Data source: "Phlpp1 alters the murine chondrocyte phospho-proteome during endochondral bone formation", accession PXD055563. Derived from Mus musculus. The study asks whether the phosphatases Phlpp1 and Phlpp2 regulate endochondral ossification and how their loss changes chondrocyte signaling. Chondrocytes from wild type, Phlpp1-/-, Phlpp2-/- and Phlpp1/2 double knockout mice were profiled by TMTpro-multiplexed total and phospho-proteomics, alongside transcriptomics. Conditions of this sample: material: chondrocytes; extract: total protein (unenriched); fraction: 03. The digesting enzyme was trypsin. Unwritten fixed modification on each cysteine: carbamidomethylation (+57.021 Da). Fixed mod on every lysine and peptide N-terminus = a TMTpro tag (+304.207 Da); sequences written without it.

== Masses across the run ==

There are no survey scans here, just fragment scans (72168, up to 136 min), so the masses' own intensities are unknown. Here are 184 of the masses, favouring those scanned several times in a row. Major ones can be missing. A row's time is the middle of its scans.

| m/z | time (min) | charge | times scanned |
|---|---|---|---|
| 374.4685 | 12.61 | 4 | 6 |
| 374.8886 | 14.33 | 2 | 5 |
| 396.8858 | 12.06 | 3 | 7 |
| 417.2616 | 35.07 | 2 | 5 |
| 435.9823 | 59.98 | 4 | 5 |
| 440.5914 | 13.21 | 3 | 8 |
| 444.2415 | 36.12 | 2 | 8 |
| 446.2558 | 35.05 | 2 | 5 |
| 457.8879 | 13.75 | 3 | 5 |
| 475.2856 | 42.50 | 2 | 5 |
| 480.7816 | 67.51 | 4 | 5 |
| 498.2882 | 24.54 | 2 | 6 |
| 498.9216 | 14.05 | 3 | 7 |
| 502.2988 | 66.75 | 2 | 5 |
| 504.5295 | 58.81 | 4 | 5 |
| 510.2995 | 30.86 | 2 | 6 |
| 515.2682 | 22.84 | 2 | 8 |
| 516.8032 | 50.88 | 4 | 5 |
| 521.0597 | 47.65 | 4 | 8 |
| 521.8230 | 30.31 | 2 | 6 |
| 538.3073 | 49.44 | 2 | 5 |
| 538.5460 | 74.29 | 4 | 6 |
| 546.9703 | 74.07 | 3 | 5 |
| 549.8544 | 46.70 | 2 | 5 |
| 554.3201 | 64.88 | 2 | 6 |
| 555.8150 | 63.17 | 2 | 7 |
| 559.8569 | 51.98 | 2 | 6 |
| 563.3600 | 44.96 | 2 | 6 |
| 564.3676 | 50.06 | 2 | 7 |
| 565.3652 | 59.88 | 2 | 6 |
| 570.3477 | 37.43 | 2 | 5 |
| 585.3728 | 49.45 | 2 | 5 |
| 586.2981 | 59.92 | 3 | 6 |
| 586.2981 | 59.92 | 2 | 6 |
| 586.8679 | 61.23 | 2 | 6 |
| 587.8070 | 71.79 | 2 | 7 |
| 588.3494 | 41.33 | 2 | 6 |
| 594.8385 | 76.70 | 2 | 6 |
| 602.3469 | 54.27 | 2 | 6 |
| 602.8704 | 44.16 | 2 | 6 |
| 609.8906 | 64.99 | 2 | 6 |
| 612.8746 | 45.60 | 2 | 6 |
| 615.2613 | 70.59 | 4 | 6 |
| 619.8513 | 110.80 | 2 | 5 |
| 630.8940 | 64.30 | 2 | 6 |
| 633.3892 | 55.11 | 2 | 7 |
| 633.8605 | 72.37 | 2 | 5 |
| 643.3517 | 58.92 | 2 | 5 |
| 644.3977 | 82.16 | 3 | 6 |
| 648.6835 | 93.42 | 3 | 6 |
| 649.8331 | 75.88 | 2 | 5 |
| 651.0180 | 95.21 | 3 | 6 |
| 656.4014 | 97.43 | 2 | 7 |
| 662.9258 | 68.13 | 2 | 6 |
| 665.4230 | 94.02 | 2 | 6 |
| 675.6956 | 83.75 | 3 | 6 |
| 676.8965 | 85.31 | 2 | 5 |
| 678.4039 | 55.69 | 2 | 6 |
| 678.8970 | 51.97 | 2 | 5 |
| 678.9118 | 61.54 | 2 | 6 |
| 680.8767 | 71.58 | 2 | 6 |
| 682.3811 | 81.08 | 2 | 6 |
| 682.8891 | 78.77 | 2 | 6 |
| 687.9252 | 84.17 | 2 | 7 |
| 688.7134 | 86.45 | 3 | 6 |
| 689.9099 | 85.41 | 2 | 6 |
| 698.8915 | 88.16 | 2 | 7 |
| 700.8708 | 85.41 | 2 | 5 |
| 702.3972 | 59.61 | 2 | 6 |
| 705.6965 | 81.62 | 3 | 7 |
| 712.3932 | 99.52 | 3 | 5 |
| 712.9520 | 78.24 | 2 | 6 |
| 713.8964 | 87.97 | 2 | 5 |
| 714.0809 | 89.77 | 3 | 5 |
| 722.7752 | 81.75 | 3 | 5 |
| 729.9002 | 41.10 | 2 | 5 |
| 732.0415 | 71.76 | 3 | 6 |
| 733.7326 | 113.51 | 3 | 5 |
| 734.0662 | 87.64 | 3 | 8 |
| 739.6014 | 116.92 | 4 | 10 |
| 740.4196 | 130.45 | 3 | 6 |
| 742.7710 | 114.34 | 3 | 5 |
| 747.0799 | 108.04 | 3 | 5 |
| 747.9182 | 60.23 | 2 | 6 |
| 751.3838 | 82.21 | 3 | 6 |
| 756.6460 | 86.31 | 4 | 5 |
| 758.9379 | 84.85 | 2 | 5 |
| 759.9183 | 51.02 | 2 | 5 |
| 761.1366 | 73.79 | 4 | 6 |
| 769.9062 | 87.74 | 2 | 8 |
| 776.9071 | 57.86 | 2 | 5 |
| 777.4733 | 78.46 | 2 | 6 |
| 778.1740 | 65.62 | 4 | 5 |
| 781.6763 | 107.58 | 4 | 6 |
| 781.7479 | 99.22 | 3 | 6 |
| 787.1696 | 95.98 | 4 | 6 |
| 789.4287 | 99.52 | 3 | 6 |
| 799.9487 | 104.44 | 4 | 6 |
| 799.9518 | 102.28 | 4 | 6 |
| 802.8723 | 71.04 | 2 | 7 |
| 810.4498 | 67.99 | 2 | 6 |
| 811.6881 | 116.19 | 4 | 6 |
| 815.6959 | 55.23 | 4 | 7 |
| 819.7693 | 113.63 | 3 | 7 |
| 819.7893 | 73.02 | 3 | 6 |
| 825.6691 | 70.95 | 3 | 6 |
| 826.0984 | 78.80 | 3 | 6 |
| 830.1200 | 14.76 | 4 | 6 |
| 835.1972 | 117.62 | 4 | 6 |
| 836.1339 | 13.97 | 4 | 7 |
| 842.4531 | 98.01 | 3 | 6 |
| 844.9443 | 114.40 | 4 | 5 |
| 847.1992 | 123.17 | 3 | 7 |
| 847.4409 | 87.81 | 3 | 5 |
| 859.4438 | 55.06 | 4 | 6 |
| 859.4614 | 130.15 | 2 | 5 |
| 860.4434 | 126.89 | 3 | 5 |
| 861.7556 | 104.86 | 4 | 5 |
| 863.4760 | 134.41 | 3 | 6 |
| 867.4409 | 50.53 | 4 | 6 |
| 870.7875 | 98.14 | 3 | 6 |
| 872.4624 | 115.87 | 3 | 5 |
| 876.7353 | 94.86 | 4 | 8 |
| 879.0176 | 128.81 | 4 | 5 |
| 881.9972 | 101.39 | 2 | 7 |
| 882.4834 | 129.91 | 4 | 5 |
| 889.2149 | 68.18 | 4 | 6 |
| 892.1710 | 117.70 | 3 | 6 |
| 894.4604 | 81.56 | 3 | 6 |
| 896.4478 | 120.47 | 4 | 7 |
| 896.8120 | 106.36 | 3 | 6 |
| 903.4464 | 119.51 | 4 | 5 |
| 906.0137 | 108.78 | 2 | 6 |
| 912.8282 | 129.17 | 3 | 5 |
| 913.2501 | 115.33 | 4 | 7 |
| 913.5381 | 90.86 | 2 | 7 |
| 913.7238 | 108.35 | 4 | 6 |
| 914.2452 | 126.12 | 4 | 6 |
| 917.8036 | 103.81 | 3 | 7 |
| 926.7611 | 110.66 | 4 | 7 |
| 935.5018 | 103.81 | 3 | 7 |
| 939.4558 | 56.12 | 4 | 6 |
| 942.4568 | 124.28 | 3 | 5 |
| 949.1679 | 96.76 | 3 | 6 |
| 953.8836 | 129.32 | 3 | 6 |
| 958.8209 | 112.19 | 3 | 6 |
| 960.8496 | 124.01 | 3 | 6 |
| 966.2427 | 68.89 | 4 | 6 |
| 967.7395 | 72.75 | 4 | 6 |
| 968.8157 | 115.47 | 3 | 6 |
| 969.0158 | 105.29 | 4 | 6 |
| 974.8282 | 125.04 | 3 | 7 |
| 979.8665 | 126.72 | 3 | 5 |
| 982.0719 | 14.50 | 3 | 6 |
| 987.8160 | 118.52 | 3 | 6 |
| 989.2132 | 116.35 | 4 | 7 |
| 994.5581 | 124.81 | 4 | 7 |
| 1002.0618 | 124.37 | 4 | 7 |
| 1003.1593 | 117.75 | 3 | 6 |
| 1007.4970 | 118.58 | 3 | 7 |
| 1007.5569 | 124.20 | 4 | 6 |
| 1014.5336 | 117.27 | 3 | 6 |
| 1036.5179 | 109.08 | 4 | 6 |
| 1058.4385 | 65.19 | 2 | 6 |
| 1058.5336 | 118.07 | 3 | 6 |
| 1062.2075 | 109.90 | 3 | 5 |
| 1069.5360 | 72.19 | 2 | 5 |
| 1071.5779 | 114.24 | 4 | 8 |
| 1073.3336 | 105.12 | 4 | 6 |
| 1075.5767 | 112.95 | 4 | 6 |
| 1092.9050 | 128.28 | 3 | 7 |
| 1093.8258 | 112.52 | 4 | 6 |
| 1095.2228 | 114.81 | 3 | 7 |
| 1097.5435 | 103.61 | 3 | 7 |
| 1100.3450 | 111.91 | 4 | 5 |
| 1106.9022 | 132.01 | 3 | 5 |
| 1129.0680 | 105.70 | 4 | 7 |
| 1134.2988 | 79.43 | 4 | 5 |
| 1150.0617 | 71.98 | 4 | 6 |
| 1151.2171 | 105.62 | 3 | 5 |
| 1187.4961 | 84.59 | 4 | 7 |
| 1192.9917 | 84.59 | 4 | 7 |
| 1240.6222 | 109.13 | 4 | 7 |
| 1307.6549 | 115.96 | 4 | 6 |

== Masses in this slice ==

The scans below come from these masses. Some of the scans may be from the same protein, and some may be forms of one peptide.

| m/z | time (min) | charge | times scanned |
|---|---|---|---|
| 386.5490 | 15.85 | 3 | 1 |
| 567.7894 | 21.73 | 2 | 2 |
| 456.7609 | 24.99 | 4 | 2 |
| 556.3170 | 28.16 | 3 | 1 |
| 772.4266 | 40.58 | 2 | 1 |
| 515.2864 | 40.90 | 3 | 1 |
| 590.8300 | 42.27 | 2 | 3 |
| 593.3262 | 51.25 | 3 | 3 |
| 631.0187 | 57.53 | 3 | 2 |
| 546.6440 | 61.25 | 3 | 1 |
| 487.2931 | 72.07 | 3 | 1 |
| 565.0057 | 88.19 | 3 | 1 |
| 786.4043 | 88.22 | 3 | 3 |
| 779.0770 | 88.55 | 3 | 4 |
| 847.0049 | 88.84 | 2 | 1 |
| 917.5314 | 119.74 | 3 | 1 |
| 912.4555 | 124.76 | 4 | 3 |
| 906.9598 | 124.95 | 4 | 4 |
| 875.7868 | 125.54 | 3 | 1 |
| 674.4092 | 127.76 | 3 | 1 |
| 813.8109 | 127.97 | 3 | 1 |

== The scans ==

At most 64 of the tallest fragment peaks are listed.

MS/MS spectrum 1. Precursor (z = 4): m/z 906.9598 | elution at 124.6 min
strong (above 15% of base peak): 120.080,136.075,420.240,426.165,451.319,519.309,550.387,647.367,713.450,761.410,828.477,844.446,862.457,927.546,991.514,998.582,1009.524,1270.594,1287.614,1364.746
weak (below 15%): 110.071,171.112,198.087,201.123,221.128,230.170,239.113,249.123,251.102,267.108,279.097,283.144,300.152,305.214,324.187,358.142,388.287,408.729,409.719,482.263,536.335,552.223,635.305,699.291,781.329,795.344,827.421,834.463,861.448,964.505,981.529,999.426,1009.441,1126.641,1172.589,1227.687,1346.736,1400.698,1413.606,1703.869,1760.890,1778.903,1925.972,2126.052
Assignments: 451.319: y_1 +K, 550.387: y_2 +V, 713.450: y_3 +Y, 828.477: y_4 +D, 927.546: y_5 +V, 998.582: y_6 +A, 1126.641: y_7 +Q, 1227.687: y_8 +T, 1364.746: y_9 +H, 861.448: y_12^2+ +PME, 1778.903: y_13 +G, 1925.972: y_14 +F, 2126.052: y_16 +AE, 420.240: b_1 +D, 519.309: b_2 +V, 647.367: b_3 +Q, 761.410: b_4 +N, 862.457: b_5 +T, 1009.524: b_6 +F, 1172.589: b_7 +Y, 1287.614: b_8 +D, 1400.698: b_9 +I, 1346.736: y_9-H2O, 1703.869: y_12-H2O, 1760.890: y_13-H2O, 844.446: b_5-H2O, 991.514: b_6-H2O, 1270.594: b_8-NH3, 834.463: a_5, 981.529: a_6, 171.112: int(VA), 221.128: int(TF-CO), 239.113: int(HT), 249.123: int(TF), 251.102: int(YD-CO), 267.108: int(EH), 279.097: int(YD), 358.142: int(PME), 426.165: int(FYD), 110.071: immonium H, 120.080: immonium F, 136.075: immonium Y, 305.214: cleaved tag
Top hit: DVQNTFYDIVAEFGPMEHTQAVDYVK 99%

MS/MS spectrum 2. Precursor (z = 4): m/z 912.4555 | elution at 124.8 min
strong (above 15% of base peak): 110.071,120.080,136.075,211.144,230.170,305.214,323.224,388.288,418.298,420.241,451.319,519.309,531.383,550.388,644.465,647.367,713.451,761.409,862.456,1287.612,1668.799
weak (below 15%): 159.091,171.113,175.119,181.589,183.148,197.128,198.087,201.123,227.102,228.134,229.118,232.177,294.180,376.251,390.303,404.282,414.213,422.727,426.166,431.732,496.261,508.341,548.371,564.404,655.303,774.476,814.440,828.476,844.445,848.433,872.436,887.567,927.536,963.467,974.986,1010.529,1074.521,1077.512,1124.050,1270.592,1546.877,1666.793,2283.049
Relative to scan 1, this peptide measures about 21.98 Da heavier. Shared peaks include that scan's b_3, b_4, b_5, b_8, y_1, y_2, y_3 and y_4.
Assignments: 451.319: y_1 +K, 550.388: y_2 +V, 713.451: y_3 +Y, 828.476: y_4 +D, 1074.521: y_16^2+, 1124.050: y_17^2+ +V, 420.241: b_1 +D, 519.309: b_2 +V, 647.367: b_3 +Q, 761.409: b_4 +N, 862.456: b_5 +T, 1287.612: b_8 +FYD, 2283.049: b_17, 844.445: b_5-H2O, 1270.592: b_8-NH3, 171.113: int(VA), 201.123: int(DI-CO), 228.134: int(VQ), 229.118: int(DI), 426.166: int(FYD), 110.071: immonium H, 120.080: immonium F, 136.075: immonium Y, 305.214: cleaved tag
Top hit: DVQNTFYDIVAEFGPMEHTQAVDYVK + a sodium ion in place of a proton (+21.982 Da) (site open) 90%

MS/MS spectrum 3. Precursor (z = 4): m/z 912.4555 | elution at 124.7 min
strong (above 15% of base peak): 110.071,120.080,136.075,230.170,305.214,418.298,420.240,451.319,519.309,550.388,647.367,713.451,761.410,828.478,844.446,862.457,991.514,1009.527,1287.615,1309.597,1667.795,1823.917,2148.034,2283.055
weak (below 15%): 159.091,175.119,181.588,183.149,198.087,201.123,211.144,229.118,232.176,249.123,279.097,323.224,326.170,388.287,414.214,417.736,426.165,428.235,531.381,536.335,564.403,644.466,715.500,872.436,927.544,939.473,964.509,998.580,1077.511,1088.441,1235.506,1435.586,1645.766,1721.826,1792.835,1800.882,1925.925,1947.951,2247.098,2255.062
The same precursor as scan 2 and at about the same time. Shared peaks include that scan's b_4, b_5, b_8, b_17, y_1, y_2, y_3 and y_4.
Assignments: 451.319: y_1 +K, 550.388: y_2 +V, 713.451: y_3 +Y, 828.478: y_4 +D, 927.544: y_5 +V, 998.580: y_6 +A, 2148.034: y_16, 2247.098: y_17 +V, 420.240: b_1 +D, 519.309: b_2 +V, 647.367: b_3 +Q, 761.410: b_4 +N, 862.457: b_5 +T, 1009.527: b_6 +F, 1287.615: b_8 +YD, 1721.826: b_12, 1925.925: b_14 +FG, 2283.055: b_17 +PME, 844.446: b_5-H2O, 991.514: b_6-H2O, 2255.062: a_17, 201.123: int(DI-CO), 229.118: int(DI), 249.123: int(TF), 279.097: int(YD), 426.165: int(FYD), 110.071: immonium H, 120.080: immonium F, 136.075: immonium Y, 305.214: cleaved tag
Top hit: DVQNTFYDIVAEFGPMEHTQAVDYVK with a sodium ion in place of a proton (+21.982 Da) (unlocalised) 90%

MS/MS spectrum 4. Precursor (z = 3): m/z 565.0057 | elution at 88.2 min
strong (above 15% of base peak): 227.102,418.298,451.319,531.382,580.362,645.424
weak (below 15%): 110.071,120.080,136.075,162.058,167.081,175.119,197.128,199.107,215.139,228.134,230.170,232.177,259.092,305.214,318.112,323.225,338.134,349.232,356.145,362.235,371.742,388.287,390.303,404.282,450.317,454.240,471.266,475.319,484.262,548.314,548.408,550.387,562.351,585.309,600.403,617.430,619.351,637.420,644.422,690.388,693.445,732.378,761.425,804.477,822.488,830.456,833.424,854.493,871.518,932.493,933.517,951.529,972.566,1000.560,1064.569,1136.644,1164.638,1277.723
Assignments: 451.319: y_1 +K, 580.362: y_2 +E, 693.445: y_3 +I, 822.488: y_4 +E, 951.529: y_5 +E, 418.298: b_1 +I, 531.382: b_2 +L, 645.424: b_3 +N, 871.518: b_5 +PE, 1000.560: b_6 +E, 562.351: y_2-H2O, 804.477: y_4-H2O, 933.517: y_5-H2O, 854.493: b_5-NH3, 390.303: a_1, 617.430: a_3, 972.566: a_6, 199.107: int(PE-CO), 227.102: int(PE), 228.134: int(LN), 259.092: int(EE), 338.134: int(PEE-H2O), 356.145: int(PEE), 305.214: cleaved tag
Top hit: ILNPEEIEK 99%

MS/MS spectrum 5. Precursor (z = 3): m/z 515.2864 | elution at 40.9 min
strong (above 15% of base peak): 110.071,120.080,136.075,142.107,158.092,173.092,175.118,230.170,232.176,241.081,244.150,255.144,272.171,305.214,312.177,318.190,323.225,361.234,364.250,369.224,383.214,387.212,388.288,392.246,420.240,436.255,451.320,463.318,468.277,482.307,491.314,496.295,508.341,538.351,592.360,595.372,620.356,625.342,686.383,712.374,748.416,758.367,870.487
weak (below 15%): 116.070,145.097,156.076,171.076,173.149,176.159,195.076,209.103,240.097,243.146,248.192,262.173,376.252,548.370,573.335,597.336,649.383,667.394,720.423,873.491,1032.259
Assignments: 451.320: y_1 +K, 538.351: y_2 +S, 667.394: y_3 +E, 392.246: b_1 +S, 491.314: b_2 +V, 620.356: b_3 +E, 748.416: b_4 +Q, 649.383: y_3-H2O, 364.250: a_1, 463.318: a_2, 592.360: a_3, 720.423: a_4, 305.214: cleaved tag
Top hit: SVEQEESK 99%

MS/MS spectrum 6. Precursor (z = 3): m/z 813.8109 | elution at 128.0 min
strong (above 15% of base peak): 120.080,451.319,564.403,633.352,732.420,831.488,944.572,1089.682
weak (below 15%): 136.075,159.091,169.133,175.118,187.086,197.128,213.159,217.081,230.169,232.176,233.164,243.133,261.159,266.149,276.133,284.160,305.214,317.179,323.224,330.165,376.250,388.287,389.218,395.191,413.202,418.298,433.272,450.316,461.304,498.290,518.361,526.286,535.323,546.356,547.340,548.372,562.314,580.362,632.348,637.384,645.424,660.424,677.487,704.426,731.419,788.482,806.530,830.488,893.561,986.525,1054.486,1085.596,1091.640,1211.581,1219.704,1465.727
Assignments: 451.319: y_1 +K, 564.403: y_2 +L, 677.487: y_3 +L, 806.530: y_4 +E, 893.561: y_5 +S, 1089.682: y_7 +PV, 376.250: b_1 +A, 433.272: b_2 +G, 562.314: b_3 +E, 633.352: b_4 +A, 732.420: b_5 +V, 831.488: b_6 +V, 944.572: b_7 +L, 1091.640: b_8 +F, 1219.704: b_9 +Q, 704.426: a_5, 169.133: int(PV-CO), 197.128: int(PV), 213.159: int(VL), 217.081: int(SE), 233.164: int(LF-CO), 243.133: int(EL), 261.159: int(LF), 266.149: int(PVS-H2O), 276.133: int(FQ), 284.160: int(PVS), 330.165: int(SEL), 389.218: int(LFQ), 413.202: int(PVSE), 526.286: int(PVSEL), 120.080: immonium F, 305.214: cleaved tag
Top hit: AGEAVVLFQMPVSELLK 99%

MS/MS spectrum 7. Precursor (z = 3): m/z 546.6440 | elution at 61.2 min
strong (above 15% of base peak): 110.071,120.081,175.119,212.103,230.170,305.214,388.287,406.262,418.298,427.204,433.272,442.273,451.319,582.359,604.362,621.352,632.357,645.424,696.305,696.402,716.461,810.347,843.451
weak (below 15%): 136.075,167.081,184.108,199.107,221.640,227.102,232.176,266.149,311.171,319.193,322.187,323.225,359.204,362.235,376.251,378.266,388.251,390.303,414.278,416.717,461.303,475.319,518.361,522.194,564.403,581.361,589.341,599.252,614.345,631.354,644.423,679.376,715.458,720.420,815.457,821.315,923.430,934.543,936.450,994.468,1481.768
Assignments: 451.319: y_1 +K, 582.359: y_2 +M, 696.402: y_3 +N, 406.262: b_1 +T, 632.357: b_3 +PE, 843.451: b_5 +PN, 679.376: y_3-NH3, 614.345: b_3-H2O, 378.266: a_1, 475.319: a_2, 604.362: a_3, 815.457: a_5, 311.171: int(PNV), 305.214: cleaved tag
Top hit: TPEPNVNMK 99%
Likely also present: GALVAINPGDHDR, charge 3, m/z 546.97; its peaks: 175.119: y_1, 427.204: y_3, 433.272: b_2, 599.252: y_5, 645.424: b_4, 696.305: y_6, 716.461: b_5, 810.347: y_7, 923.430: y_8, 994.468: y_9

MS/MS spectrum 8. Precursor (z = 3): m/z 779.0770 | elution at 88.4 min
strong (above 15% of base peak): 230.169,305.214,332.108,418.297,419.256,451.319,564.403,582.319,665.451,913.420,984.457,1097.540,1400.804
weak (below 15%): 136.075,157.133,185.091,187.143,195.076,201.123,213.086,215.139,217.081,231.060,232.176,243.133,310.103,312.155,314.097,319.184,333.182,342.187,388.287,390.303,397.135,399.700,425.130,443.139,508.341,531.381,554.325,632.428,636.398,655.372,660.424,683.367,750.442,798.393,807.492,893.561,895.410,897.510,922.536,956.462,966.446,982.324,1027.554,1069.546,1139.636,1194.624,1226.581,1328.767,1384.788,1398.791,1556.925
Assignments: 451.319: y_1 +K, 564.403: y_2 +I, 665.451: y_3 +T, 893.561: y_5 +DL, 419.256: b_1 +N, 582.319: b_2 +Y, 683.367: b_3 +T, 798.393: b_4 +D, 913.420: b_5 +D, 984.457: b_6 +A, 1097.540: b_7 +I, 1226.581: b_8 +E, 895.410: b_5-H2O, 966.446: b_6-H2O, 554.325: a_2, 655.372: a_3, 956.462: a_6, 1069.546: a_7, 187.143: int(LT-CO), 215.139: int(LT), 217.081: int(TD), 231.060: int(DD), 243.133: int(IE), 314.097: int(TDD-H2O), 332.108: int(TDD), 136.075: immonium Y, 305.214: cleaved tag
Top hit: NYTDDAIETDDLTIK 99%

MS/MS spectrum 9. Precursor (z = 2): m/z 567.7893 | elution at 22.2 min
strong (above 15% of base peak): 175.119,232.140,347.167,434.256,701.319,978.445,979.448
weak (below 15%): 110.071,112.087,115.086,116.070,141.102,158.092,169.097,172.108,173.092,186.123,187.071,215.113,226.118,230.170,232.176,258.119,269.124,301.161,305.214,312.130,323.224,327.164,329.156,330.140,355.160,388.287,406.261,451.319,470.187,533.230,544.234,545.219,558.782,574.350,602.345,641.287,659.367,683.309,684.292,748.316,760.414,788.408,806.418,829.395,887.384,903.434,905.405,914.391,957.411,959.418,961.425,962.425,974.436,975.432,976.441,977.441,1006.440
Assignments: 175.119: y_1 +R, 232.140: y_2 +G, 347.167: y_3 +N[+0.9840], 533.230: y_5 +GE, 701.319: y_7 +PA, 434.256: b_1 +E, 602.345: b_3 +PA, 659.367: b_4 +G, 788.408: b_5 +E, 903.434: b_6 +N[+0.9840], 158.092: y_1-NH3, 215.113: y_2-NH3, 329.156: y_3-H2O, 330.140: y_3-NH3, 683.309: y_7-H2O, 684.292: y_7-NH3, 406.261: a_1, 574.350: a_3, 760.414: a_5, 558.782: parent-H2O^2+, 141.102: int(PA-CO), 169.097: int(PA), 187.071: int(GE), 226.118: int(PAG), 355.160: int(PAGE), 470.187: int(PAGEN[+0.9840]), 112.087: immonium R-NH3, 305.214: cleaved tag
Top hit: EPAGEN[+0.9840]GR 99%

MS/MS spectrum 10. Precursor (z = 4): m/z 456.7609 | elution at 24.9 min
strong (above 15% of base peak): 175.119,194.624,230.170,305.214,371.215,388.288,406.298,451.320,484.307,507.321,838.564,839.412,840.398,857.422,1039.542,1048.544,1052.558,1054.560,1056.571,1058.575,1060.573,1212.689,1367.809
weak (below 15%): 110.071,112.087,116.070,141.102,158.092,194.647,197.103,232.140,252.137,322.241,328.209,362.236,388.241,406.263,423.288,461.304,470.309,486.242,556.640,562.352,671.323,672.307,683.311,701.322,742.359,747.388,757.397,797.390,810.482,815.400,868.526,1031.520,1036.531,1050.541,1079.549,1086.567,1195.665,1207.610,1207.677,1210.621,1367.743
Assignments: 175.119: y_1 +R, 388.241: y_3 +GR, 194.624: y_3^2+, 252.137: y_4^2+ +N[+0.9840], 857.422: y_8, 406.263: b_1 +T, 838.564: b_2 +K, 484.307: b_3^2+ +E, 158.092: y_1-NH3, 371.215: y_3-NH3, 486.242: y_4-NH3, 671.323: y_6-H2O, 672.307: y_6-NH3, 742.359: y_7-H2O, 839.412: y_8-H2O, 840.398: y_8-NH3, 112.087: immonium R-NH3, 305.214: cleaved tag
Top hit: TKEPAGEN[+0.9840]GRR 99%

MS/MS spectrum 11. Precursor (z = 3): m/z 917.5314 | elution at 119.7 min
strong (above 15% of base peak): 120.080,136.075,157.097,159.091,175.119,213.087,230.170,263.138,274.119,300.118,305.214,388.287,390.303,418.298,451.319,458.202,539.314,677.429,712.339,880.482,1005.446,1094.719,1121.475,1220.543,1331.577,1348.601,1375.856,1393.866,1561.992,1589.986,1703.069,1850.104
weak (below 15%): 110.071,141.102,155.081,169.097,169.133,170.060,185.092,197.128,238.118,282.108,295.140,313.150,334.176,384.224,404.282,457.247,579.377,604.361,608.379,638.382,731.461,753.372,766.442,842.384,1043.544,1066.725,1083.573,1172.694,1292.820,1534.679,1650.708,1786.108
Assignments: 263.138: y_2 +PF, 334.176: y_3 +A, 418.298: b_1 +L, 1094.719: b_4 +PFK, 1292.820: b_6 +PT, 1393.866: b_7 +T, 1589.986: b_9 +PV, 1703.069: b_10 +I, 1850.104: b_11 +M[+15.9949], 1375.856: b_7-H2O, 1786.108: b_11-CH4SO, 390.303: a_1, 1066.725: a_4, 1561.992: a_9, 313.150: int(GPGT), 457.247: int(PVIM[+15.9949]), 677.429: int(PFK), 120.080: immonium F, 305.214: cleaved tag
Top hit: LPFKPTTPVIM[+15.9949]VGPGTGVAPF 45%; or LPFKPTTPVIMVGP[+15.9949]GTGVAPF 40%
Too few site-determining ions to place the modification firmly.

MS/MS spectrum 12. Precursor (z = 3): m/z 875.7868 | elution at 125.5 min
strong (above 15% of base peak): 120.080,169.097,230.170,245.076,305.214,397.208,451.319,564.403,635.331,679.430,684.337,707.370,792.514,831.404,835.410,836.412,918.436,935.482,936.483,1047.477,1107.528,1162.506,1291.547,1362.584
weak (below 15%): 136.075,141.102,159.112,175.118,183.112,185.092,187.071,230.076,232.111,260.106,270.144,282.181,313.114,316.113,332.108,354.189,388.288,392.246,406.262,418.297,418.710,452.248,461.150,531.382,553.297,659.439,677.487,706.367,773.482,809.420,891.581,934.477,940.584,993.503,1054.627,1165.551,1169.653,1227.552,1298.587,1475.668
Assignments: 451.319: y_1 +K, 564.403: y_2 +L, 677.487: y_3 +L, 792.514: y_4 +D, 891.581: y_5 +V, 406.262: b_1 +T, 553.297: b_2 +M[+15.9949], 684.337: b_3 +M, 831.404: b_4 +F, 918.436: b_5 +S, 1047.477: b_6 +E, 1162.506: b_7 +D, 1291.547: b_8 +E, 1362.584: b_9 +A, 1475.668: b_10 +L, 1227.552: b_8-CH4SO, 1298.587: b_9-CH4SO, 232.111: int(CV-CO), 245.076: int(ED), 260.106: int(CV), 316.113: int(DEA), 332.108: int(SED), 461.150: int(SEDE), 120.080: immonium F, 305.214: cleaved tag
Top hit: TM[+15.9949]MFSEDEALCVVDLLK 95%

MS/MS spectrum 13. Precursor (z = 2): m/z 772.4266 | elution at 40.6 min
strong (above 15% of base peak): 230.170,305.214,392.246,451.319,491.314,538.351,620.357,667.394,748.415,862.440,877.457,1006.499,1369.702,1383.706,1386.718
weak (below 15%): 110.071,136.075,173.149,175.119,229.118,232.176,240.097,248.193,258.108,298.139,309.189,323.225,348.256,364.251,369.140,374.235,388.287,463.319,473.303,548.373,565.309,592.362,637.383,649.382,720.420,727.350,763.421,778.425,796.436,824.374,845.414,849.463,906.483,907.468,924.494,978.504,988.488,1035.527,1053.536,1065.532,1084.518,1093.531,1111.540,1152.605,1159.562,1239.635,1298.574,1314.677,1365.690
The same neutral mass as scan 5, at another charge and at about the same time. The peaks in common include that scan's b_1, b_2, b_3, b_4, y_1, y_2 and y_3.
Assignments: 451.319: y_1 +K, 538.351: y_2 +S, 667.394: y_3 +E, 796.436: y_4 +E, 924.494: y_5 +Q, 1053.536: y_6 +E, 1152.605: y_7 +V, 392.246: b_1 +S, 491.314: b_2 +V, 620.357: b_3 +E, 748.415: b_4 +Q, 877.457: b_5 +E, 1006.499: b_6 +E, 1093.531: b_7 +S, 649.382: y_3-H2O, 778.425: y_4-H2O, 906.483: y_5-H2O, 907.468: y_5-NH3, 1035.527: y_6-H2O, 473.303: b_2-H2O, 988.488: b_6-H2O, 364.251: a_1, 463.319: a_2, 592.362: a_3, 720.420: a_4, 849.463: a_5, 978.504: a_6, 1065.532: a_7, 763.421: parent-H2O^2+, 229.118: int(VE), 240.097: int(EQ-H2O), 258.108: int(EQ), 305.214: cleaved tag
Top hit: SVEQEESK 99%

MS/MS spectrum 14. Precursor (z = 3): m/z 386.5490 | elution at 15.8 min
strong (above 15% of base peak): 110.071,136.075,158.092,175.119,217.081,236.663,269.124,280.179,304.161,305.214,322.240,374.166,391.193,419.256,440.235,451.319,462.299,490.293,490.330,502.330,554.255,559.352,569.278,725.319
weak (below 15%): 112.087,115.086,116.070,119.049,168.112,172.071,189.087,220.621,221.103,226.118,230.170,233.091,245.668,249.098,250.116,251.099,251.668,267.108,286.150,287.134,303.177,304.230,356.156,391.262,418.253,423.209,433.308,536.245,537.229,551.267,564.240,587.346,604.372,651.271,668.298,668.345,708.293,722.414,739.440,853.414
Assignments: 175.119: y_1 +R, 303.177: y_2 +Q, 440.235: y_3 +H, 220.621: y_3^2+, 569.278: y_4 +E, 668.345: y_5 +V, 419.256: b_1 +N, 490.293: b_2 +A, 158.092: y_1-NH3, 286.150: y_2-NH3, 423.209: y_3-NH3, 551.267: y_4-H2O, 391.262: a_1, 462.299: a_2, 110.071: immonium H, 112.087: immonium R-NH3, 305.214: cleaved tag
Top hit: NAVEHQR 99%

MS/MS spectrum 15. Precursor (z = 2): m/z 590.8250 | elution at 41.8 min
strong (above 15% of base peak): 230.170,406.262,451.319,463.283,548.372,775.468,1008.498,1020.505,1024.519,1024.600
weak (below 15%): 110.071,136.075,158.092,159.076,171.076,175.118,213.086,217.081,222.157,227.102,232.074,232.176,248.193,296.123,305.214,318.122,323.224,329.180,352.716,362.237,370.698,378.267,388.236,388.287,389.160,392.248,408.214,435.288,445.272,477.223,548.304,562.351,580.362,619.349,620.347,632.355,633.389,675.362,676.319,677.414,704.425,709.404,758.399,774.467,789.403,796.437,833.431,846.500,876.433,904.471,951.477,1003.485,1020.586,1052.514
Assignments: 175.118: y_1 +R, 477.223: y_4 +AAC, 676.319: y_7 +GAA, 789.403: y_8 +L, 392.248: b_1 +S, 562.351: b_3 +LG, 633.389: b_4 +A, 704.425: b_5 +A, 775.468: b_6 +A, 846.500: b_7 +A, 158.092: y_1-NH3, 318.122: y_2-NH3, 389.160: y_3-NH3, 305.214: cleaved tag
Top hit: SLGAAAACR 99%

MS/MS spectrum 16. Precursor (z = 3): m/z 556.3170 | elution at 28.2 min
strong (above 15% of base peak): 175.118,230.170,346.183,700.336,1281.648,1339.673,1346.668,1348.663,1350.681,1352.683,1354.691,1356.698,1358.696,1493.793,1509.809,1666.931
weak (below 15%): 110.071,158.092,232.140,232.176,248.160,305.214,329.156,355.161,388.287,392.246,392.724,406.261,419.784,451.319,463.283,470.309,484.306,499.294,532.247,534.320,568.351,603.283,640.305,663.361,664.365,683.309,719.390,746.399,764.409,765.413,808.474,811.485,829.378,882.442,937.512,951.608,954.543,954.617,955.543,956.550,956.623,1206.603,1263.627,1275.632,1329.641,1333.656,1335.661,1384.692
Against scan 10, the neutral mass is about 157.09 Da lighter. The peaks in common include scan 10's b_1, b_3^2+ and y_1. Moved by the same mass: that scan's y_8 to 700.336 (y_7 here).
Assignments: 175.118: y_1 +R, 232.140: y_2 +G, 346.183: y_3 +N, 532.247: y_5 +GE, 603.283: y_6 +A, 700.336: y_7 +P, 829.378: y_8 +E, 406.261: b_1 +T, 419.784: b_2^2+ +K, 484.306: b_3^2+ +E, 568.351: b_5^2+ +PA, 158.092: y_1-NH3, 329.156: y_3-NH3, 683.309: y_7-NH3, 1666.931: parent, 355.161: int(EPAG), 305.214: cleaved tag
Top hit: TKEPAGENGR 99%

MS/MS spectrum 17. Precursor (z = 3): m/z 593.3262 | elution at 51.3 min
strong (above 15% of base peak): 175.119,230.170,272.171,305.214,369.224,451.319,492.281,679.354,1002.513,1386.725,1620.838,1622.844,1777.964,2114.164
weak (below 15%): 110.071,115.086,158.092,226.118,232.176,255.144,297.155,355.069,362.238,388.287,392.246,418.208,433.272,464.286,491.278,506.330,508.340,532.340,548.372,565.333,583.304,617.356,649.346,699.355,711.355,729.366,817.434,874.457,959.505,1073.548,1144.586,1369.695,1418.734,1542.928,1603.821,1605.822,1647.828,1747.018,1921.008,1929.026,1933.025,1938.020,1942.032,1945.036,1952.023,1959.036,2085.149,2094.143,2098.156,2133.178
Assignments: 175.119: y_1 +R, 679.354: y_5, 1386.725: y_12, 392.246: b_1 +S, 617.356: b_3 +PQ, 158.092: y_1-NH3, 418.208: y_3-NH3, 1002.513: y_8-NH3, 1073.548: y_9-NH3, 1144.586: y_10-NH3, 1369.695: y_12-NH3, 1777.964: parent, 305.214: cleaved tag
Top hit: SPQAAPSRPFPYR 85%; or SPQAAPSRPFYPR 5%
Two adjacent residues could be the other way round.

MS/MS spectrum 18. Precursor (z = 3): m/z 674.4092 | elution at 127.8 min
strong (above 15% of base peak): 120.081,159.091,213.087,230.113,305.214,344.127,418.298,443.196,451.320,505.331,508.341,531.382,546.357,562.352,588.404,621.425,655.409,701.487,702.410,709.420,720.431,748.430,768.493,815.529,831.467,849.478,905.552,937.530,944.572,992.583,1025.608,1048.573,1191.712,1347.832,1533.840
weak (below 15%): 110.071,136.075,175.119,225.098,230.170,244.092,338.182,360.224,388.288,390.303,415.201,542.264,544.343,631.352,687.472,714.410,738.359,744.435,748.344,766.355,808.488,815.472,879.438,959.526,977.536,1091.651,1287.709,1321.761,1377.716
Assignments: 451.320: y_1 +K, 508.341: y_2 +G, 621.425: y_3 +L, 418.298: b_1 +L, 531.382: b_2 +L, 588.404: b_3 +G, 701.487: b_4 +L, 815.529: b_5 +N, 944.572: b_6 +E, 1287.709: b_9 +LDD, 390.303: a_1, 305.214: cleaved tag
Top hit: LLGLNELDDLLGK 99%
Likely also present: GIAYVEFVDVSSVPLAIGLTGQR, charge 4, m/z 674.63; its peaks: 175.119: y_1, 546.357: b_3, 631.352: y_6, 709.420: b_4, 744.435: y_7, 808.488: b_5, 815.472: y_8, 937.530: b_6, 1025.608: y_10

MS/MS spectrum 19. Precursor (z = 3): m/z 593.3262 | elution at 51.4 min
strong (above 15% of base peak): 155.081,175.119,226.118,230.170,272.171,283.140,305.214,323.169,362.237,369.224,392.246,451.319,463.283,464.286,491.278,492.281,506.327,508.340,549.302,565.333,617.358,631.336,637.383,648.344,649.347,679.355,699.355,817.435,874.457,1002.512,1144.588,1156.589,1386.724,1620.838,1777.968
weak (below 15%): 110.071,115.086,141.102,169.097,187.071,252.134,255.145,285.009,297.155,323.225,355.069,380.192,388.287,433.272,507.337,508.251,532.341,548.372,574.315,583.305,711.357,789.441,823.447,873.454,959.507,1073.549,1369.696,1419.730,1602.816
Same precursor as scan 17 and at about the same time. Recurring here: scan 17's b_1, b_3, y_1, y_5 and y_12.
Assignments: 175.119: y_1 +R, 679.355: y_5, 1386.724: y_12, 392.246: b_1 +S, 617.358: b_3 +PQ, 283.140: y_4-NH3^2+, 1002.512: y_8-NH3, 1073.549: y_9-NH3, 1144.588: y_10-NH3, 1369.696: y_12-NH3, 1777.968: parent, 305.214: cleaved tag
Top hit: SPQAAPSRPFPYR 80%; or SPQAAPSRPFYPR 10%
Two adjacent residues could be the other way round.
Likely also present: GETGPAGPQGAPGPAGEEGK, charge 4, m/z 593.81; its peaks: 451.319: y_1, 491.278: b_2, 508.340: y_2, 637.383: y_3, 649.347: b_4, 817.435: b_6, 823.447: y_5, 874.457: b_7, 1156.589: b_10

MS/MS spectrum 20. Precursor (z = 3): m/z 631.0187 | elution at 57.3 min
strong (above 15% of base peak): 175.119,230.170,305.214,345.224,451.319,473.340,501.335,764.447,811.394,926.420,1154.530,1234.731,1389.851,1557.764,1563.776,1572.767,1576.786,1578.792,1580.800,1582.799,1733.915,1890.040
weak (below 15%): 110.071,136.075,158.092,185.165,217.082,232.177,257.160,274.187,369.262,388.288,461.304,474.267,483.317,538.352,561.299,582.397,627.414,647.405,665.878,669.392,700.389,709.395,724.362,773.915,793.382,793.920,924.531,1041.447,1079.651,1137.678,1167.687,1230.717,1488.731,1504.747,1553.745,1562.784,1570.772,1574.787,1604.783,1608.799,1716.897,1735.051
Assignments: 175.119: y_1 +R, 274.187: y_2 +V, 345.224: y_3 +A, 474.267: y_4 +E, 561.299: y_5 +S, 724.362: y_6 +Y, 811.394: y_7 +S, 926.420: y_8 +D, 1041.447: y_9 +D, 1154.530: y_10 +L, 369.262: b_1^2+ +K, 483.317: b_3^2+ +LD, 1167.687: b_5 +DS, 665.878: b_6^2+ +Y, 709.395: b_7^2+ +S, 773.915: b_8^2+ +E, 158.092: y_1-NH3, 257.160: y_2-NH3, 793.382: y_7-H2O, 700.389: b_7-H2O^2+, 136.075: immonium Y, 305.214: cleaved tag
Top hit: KLDDSYSEAVR 99%

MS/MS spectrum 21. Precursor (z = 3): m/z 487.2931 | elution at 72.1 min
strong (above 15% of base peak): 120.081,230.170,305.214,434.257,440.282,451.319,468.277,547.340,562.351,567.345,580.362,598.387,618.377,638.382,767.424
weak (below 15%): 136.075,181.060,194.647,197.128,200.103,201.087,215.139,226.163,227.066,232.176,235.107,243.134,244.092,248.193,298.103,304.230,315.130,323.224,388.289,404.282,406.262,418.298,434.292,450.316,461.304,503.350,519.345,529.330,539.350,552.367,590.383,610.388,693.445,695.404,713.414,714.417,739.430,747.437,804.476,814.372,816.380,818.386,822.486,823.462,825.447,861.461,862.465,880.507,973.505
Assignments: 451.319: y_1 +K, 226.163: y_1^2+, 580.362: y_2 +E, 693.445: y_3 +I, 822.486: y_4 +E, 468.277: b_1 +Y, 567.345: b_2 +V, 638.382: b_3 +A, 767.424: b_4 +E, 880.507: b_5 +I, 434.292: y_1-NH3, 562.351: y_2-H2O, 804.476: y_4-H2O, 440.282: a_1, 539.350: a_2, 610.388: a_3, 739.430: a_4, 201.087: int(AE), 215.139: int(EI-CO), 243.134: int(EI), 136.075: immonium Y, 305.214: cleaved tag
Top hit: YVAEIEK 99%

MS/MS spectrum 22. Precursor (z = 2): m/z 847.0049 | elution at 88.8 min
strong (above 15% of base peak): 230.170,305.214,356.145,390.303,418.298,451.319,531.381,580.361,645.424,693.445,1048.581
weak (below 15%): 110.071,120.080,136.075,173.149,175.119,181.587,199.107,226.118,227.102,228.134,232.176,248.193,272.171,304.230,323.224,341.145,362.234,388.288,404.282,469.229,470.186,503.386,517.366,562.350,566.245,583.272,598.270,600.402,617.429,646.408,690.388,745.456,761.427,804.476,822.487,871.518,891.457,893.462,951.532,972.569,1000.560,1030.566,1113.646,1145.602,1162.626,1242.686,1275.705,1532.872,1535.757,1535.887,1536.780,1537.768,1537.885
Same neutral mass as scan 4, at another charge. Shared peaks include scan 4's b_3, b_5, b_6, y_1, y_2, y_3, y_4 and y_5.
Assignments: 451.319: y_1 +K, 580.361: y_2 +E, 693.445: y_3 +I, 822.487: y_4 +E, 951.532: y_5 +E, 1048.581: y_6 +P, 1162.626: y_7 +N, 1275.705: y_8 +L, 418.298: b_1 +I, 531.381: b_2 +L, 645.424: b_3 +N, 871.518: b_5 +PE, 1000.560: b_6 +E, 1113.646: b_7 +I, 1242.686: b_8 +E, 562.350: y_2-H2O, 804.476: y_4-H2O, 1030.566: y_6-H2O, 1145.602: y_7-NH3, 390.303: a_1, 503.386: a_2, 617.429: a_3, 972.569: a_6, 199.107: int(PE-CO), 227.102: int(PE), 228.134: int(LN), 341.145: int(NPE), 356.145: int(PEE), 469.229: int(PEEI), 470.186: int(NPEE), 598.270: int(PEEIE), 305.214: cleaved tag
Top hit: ILNPEEIEK 99%

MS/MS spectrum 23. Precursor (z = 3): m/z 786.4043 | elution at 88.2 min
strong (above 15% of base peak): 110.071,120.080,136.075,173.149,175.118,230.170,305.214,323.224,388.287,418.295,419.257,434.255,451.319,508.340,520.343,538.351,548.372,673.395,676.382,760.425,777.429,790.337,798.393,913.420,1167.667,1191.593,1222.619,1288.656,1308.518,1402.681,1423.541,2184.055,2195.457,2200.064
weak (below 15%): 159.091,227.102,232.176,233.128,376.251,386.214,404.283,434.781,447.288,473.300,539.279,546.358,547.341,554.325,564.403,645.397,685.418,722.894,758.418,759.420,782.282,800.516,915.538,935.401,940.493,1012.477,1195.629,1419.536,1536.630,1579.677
Relative to scan 8, the neutral mass is about 21.98 Da heavier. Recurring here: that scan's b_1, b_4, b_5, y_1 and y_2.
Assignments: 451.319: y_1 +K, 564.403: y_2 +I, 447.288: y_5^2+ +DLT, 722.894: y_10^2+, 419.257: b_1 +N, 798.393: b_4 +YTD, 913.420: b_5 +D, 1579.677: b_11, 554.325: a_2, 136.075: immonium Y, 305.214: cleaved tag
Top hit: NYTDDAIETDDLTIK with a sodium ion in place of a proton (+21.982 Da) (unlocalised) 90%

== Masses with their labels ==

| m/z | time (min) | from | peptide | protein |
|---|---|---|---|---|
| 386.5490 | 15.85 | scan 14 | NAVEHQR | Ktn1 |
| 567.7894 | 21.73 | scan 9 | EPAGEN[+0.9840]GR | Por |
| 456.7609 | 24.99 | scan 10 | TKEPAGEN[+0.9840]GRR | Por |
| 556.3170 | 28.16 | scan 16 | TKEPAGENGR | Por |
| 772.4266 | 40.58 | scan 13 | SVEQEESK | Ktn1 |
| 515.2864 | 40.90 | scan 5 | SVEQEESK | Ktn1 |
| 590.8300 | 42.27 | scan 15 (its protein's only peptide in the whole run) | SLGAAAACR | Slc39a13 (rests on one peptide) |
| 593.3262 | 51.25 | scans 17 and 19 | SPQAAPSRPFPYR | Synpo |
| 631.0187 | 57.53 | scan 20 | KLDDSYSEAVR | Ktn1 |
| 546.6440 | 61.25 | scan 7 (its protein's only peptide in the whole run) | TPEPNVNMK | Elp4 (rests on one peptide) |
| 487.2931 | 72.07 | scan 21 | YVAEIEK | Psma7 |
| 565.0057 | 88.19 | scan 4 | ILNPEEIEK | Psma7 |
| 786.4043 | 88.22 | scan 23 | NYTDDAIETDDLTIK with a sodium ion in place of a proton (+21.982 Da) (unlocalised) | Psma7 |
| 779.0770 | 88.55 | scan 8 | NYTDDAIETDDLTIK | Psma7 |
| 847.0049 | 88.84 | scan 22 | ILNPEEIEK | Psma7 |
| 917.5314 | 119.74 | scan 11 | LPFKPTTPVIM[+15.9949]VGPGTGVAPF (site uncertain) | Por |
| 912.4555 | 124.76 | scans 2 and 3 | DVQNTFYDIVAEFGPMEHTQAVDYVK and a sodium ion in place of a proton (+21.982 Da), position not fixed by the fragments | Por |
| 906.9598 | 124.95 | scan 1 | DVQNTFYDIVAEFGPMEHTQAVDYVK | Por |
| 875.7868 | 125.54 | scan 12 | TM[+15.9949]MFSEDEALCVVDLLK | Ktn1 |
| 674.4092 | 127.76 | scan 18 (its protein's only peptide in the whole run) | LLGLNELDDLLGK | Pkp4 (rests on one peptide) |
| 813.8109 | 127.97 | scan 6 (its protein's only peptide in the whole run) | AGEAVVLFQMPVSELLK | Manba (rests on one peptide) |

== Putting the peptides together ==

- Scans 1, 2, 3, 9, 10, 11 and 16: 5 peptides of NADPH--cytochrome P450 reductase (Por, P37040). These scans cover residues 496-506, 520-540 and 639-664 of its 678 residues.
- Scans 4, 8, 21, 22 and 23: 3 peptides of Proteasome subunit alpha type-7 (Psma7, Q9Z2U0). These scans cover residues 175-189 and 219-234 of its 248 residues.
- Scans 5, 12, 13, 14 and 20: 4 peptides of Kinectin (Ktn1, Q61595). These scans cover residues 296-312, 996-1002, 1132-1139 and 1216-1226 of its 1327 residues.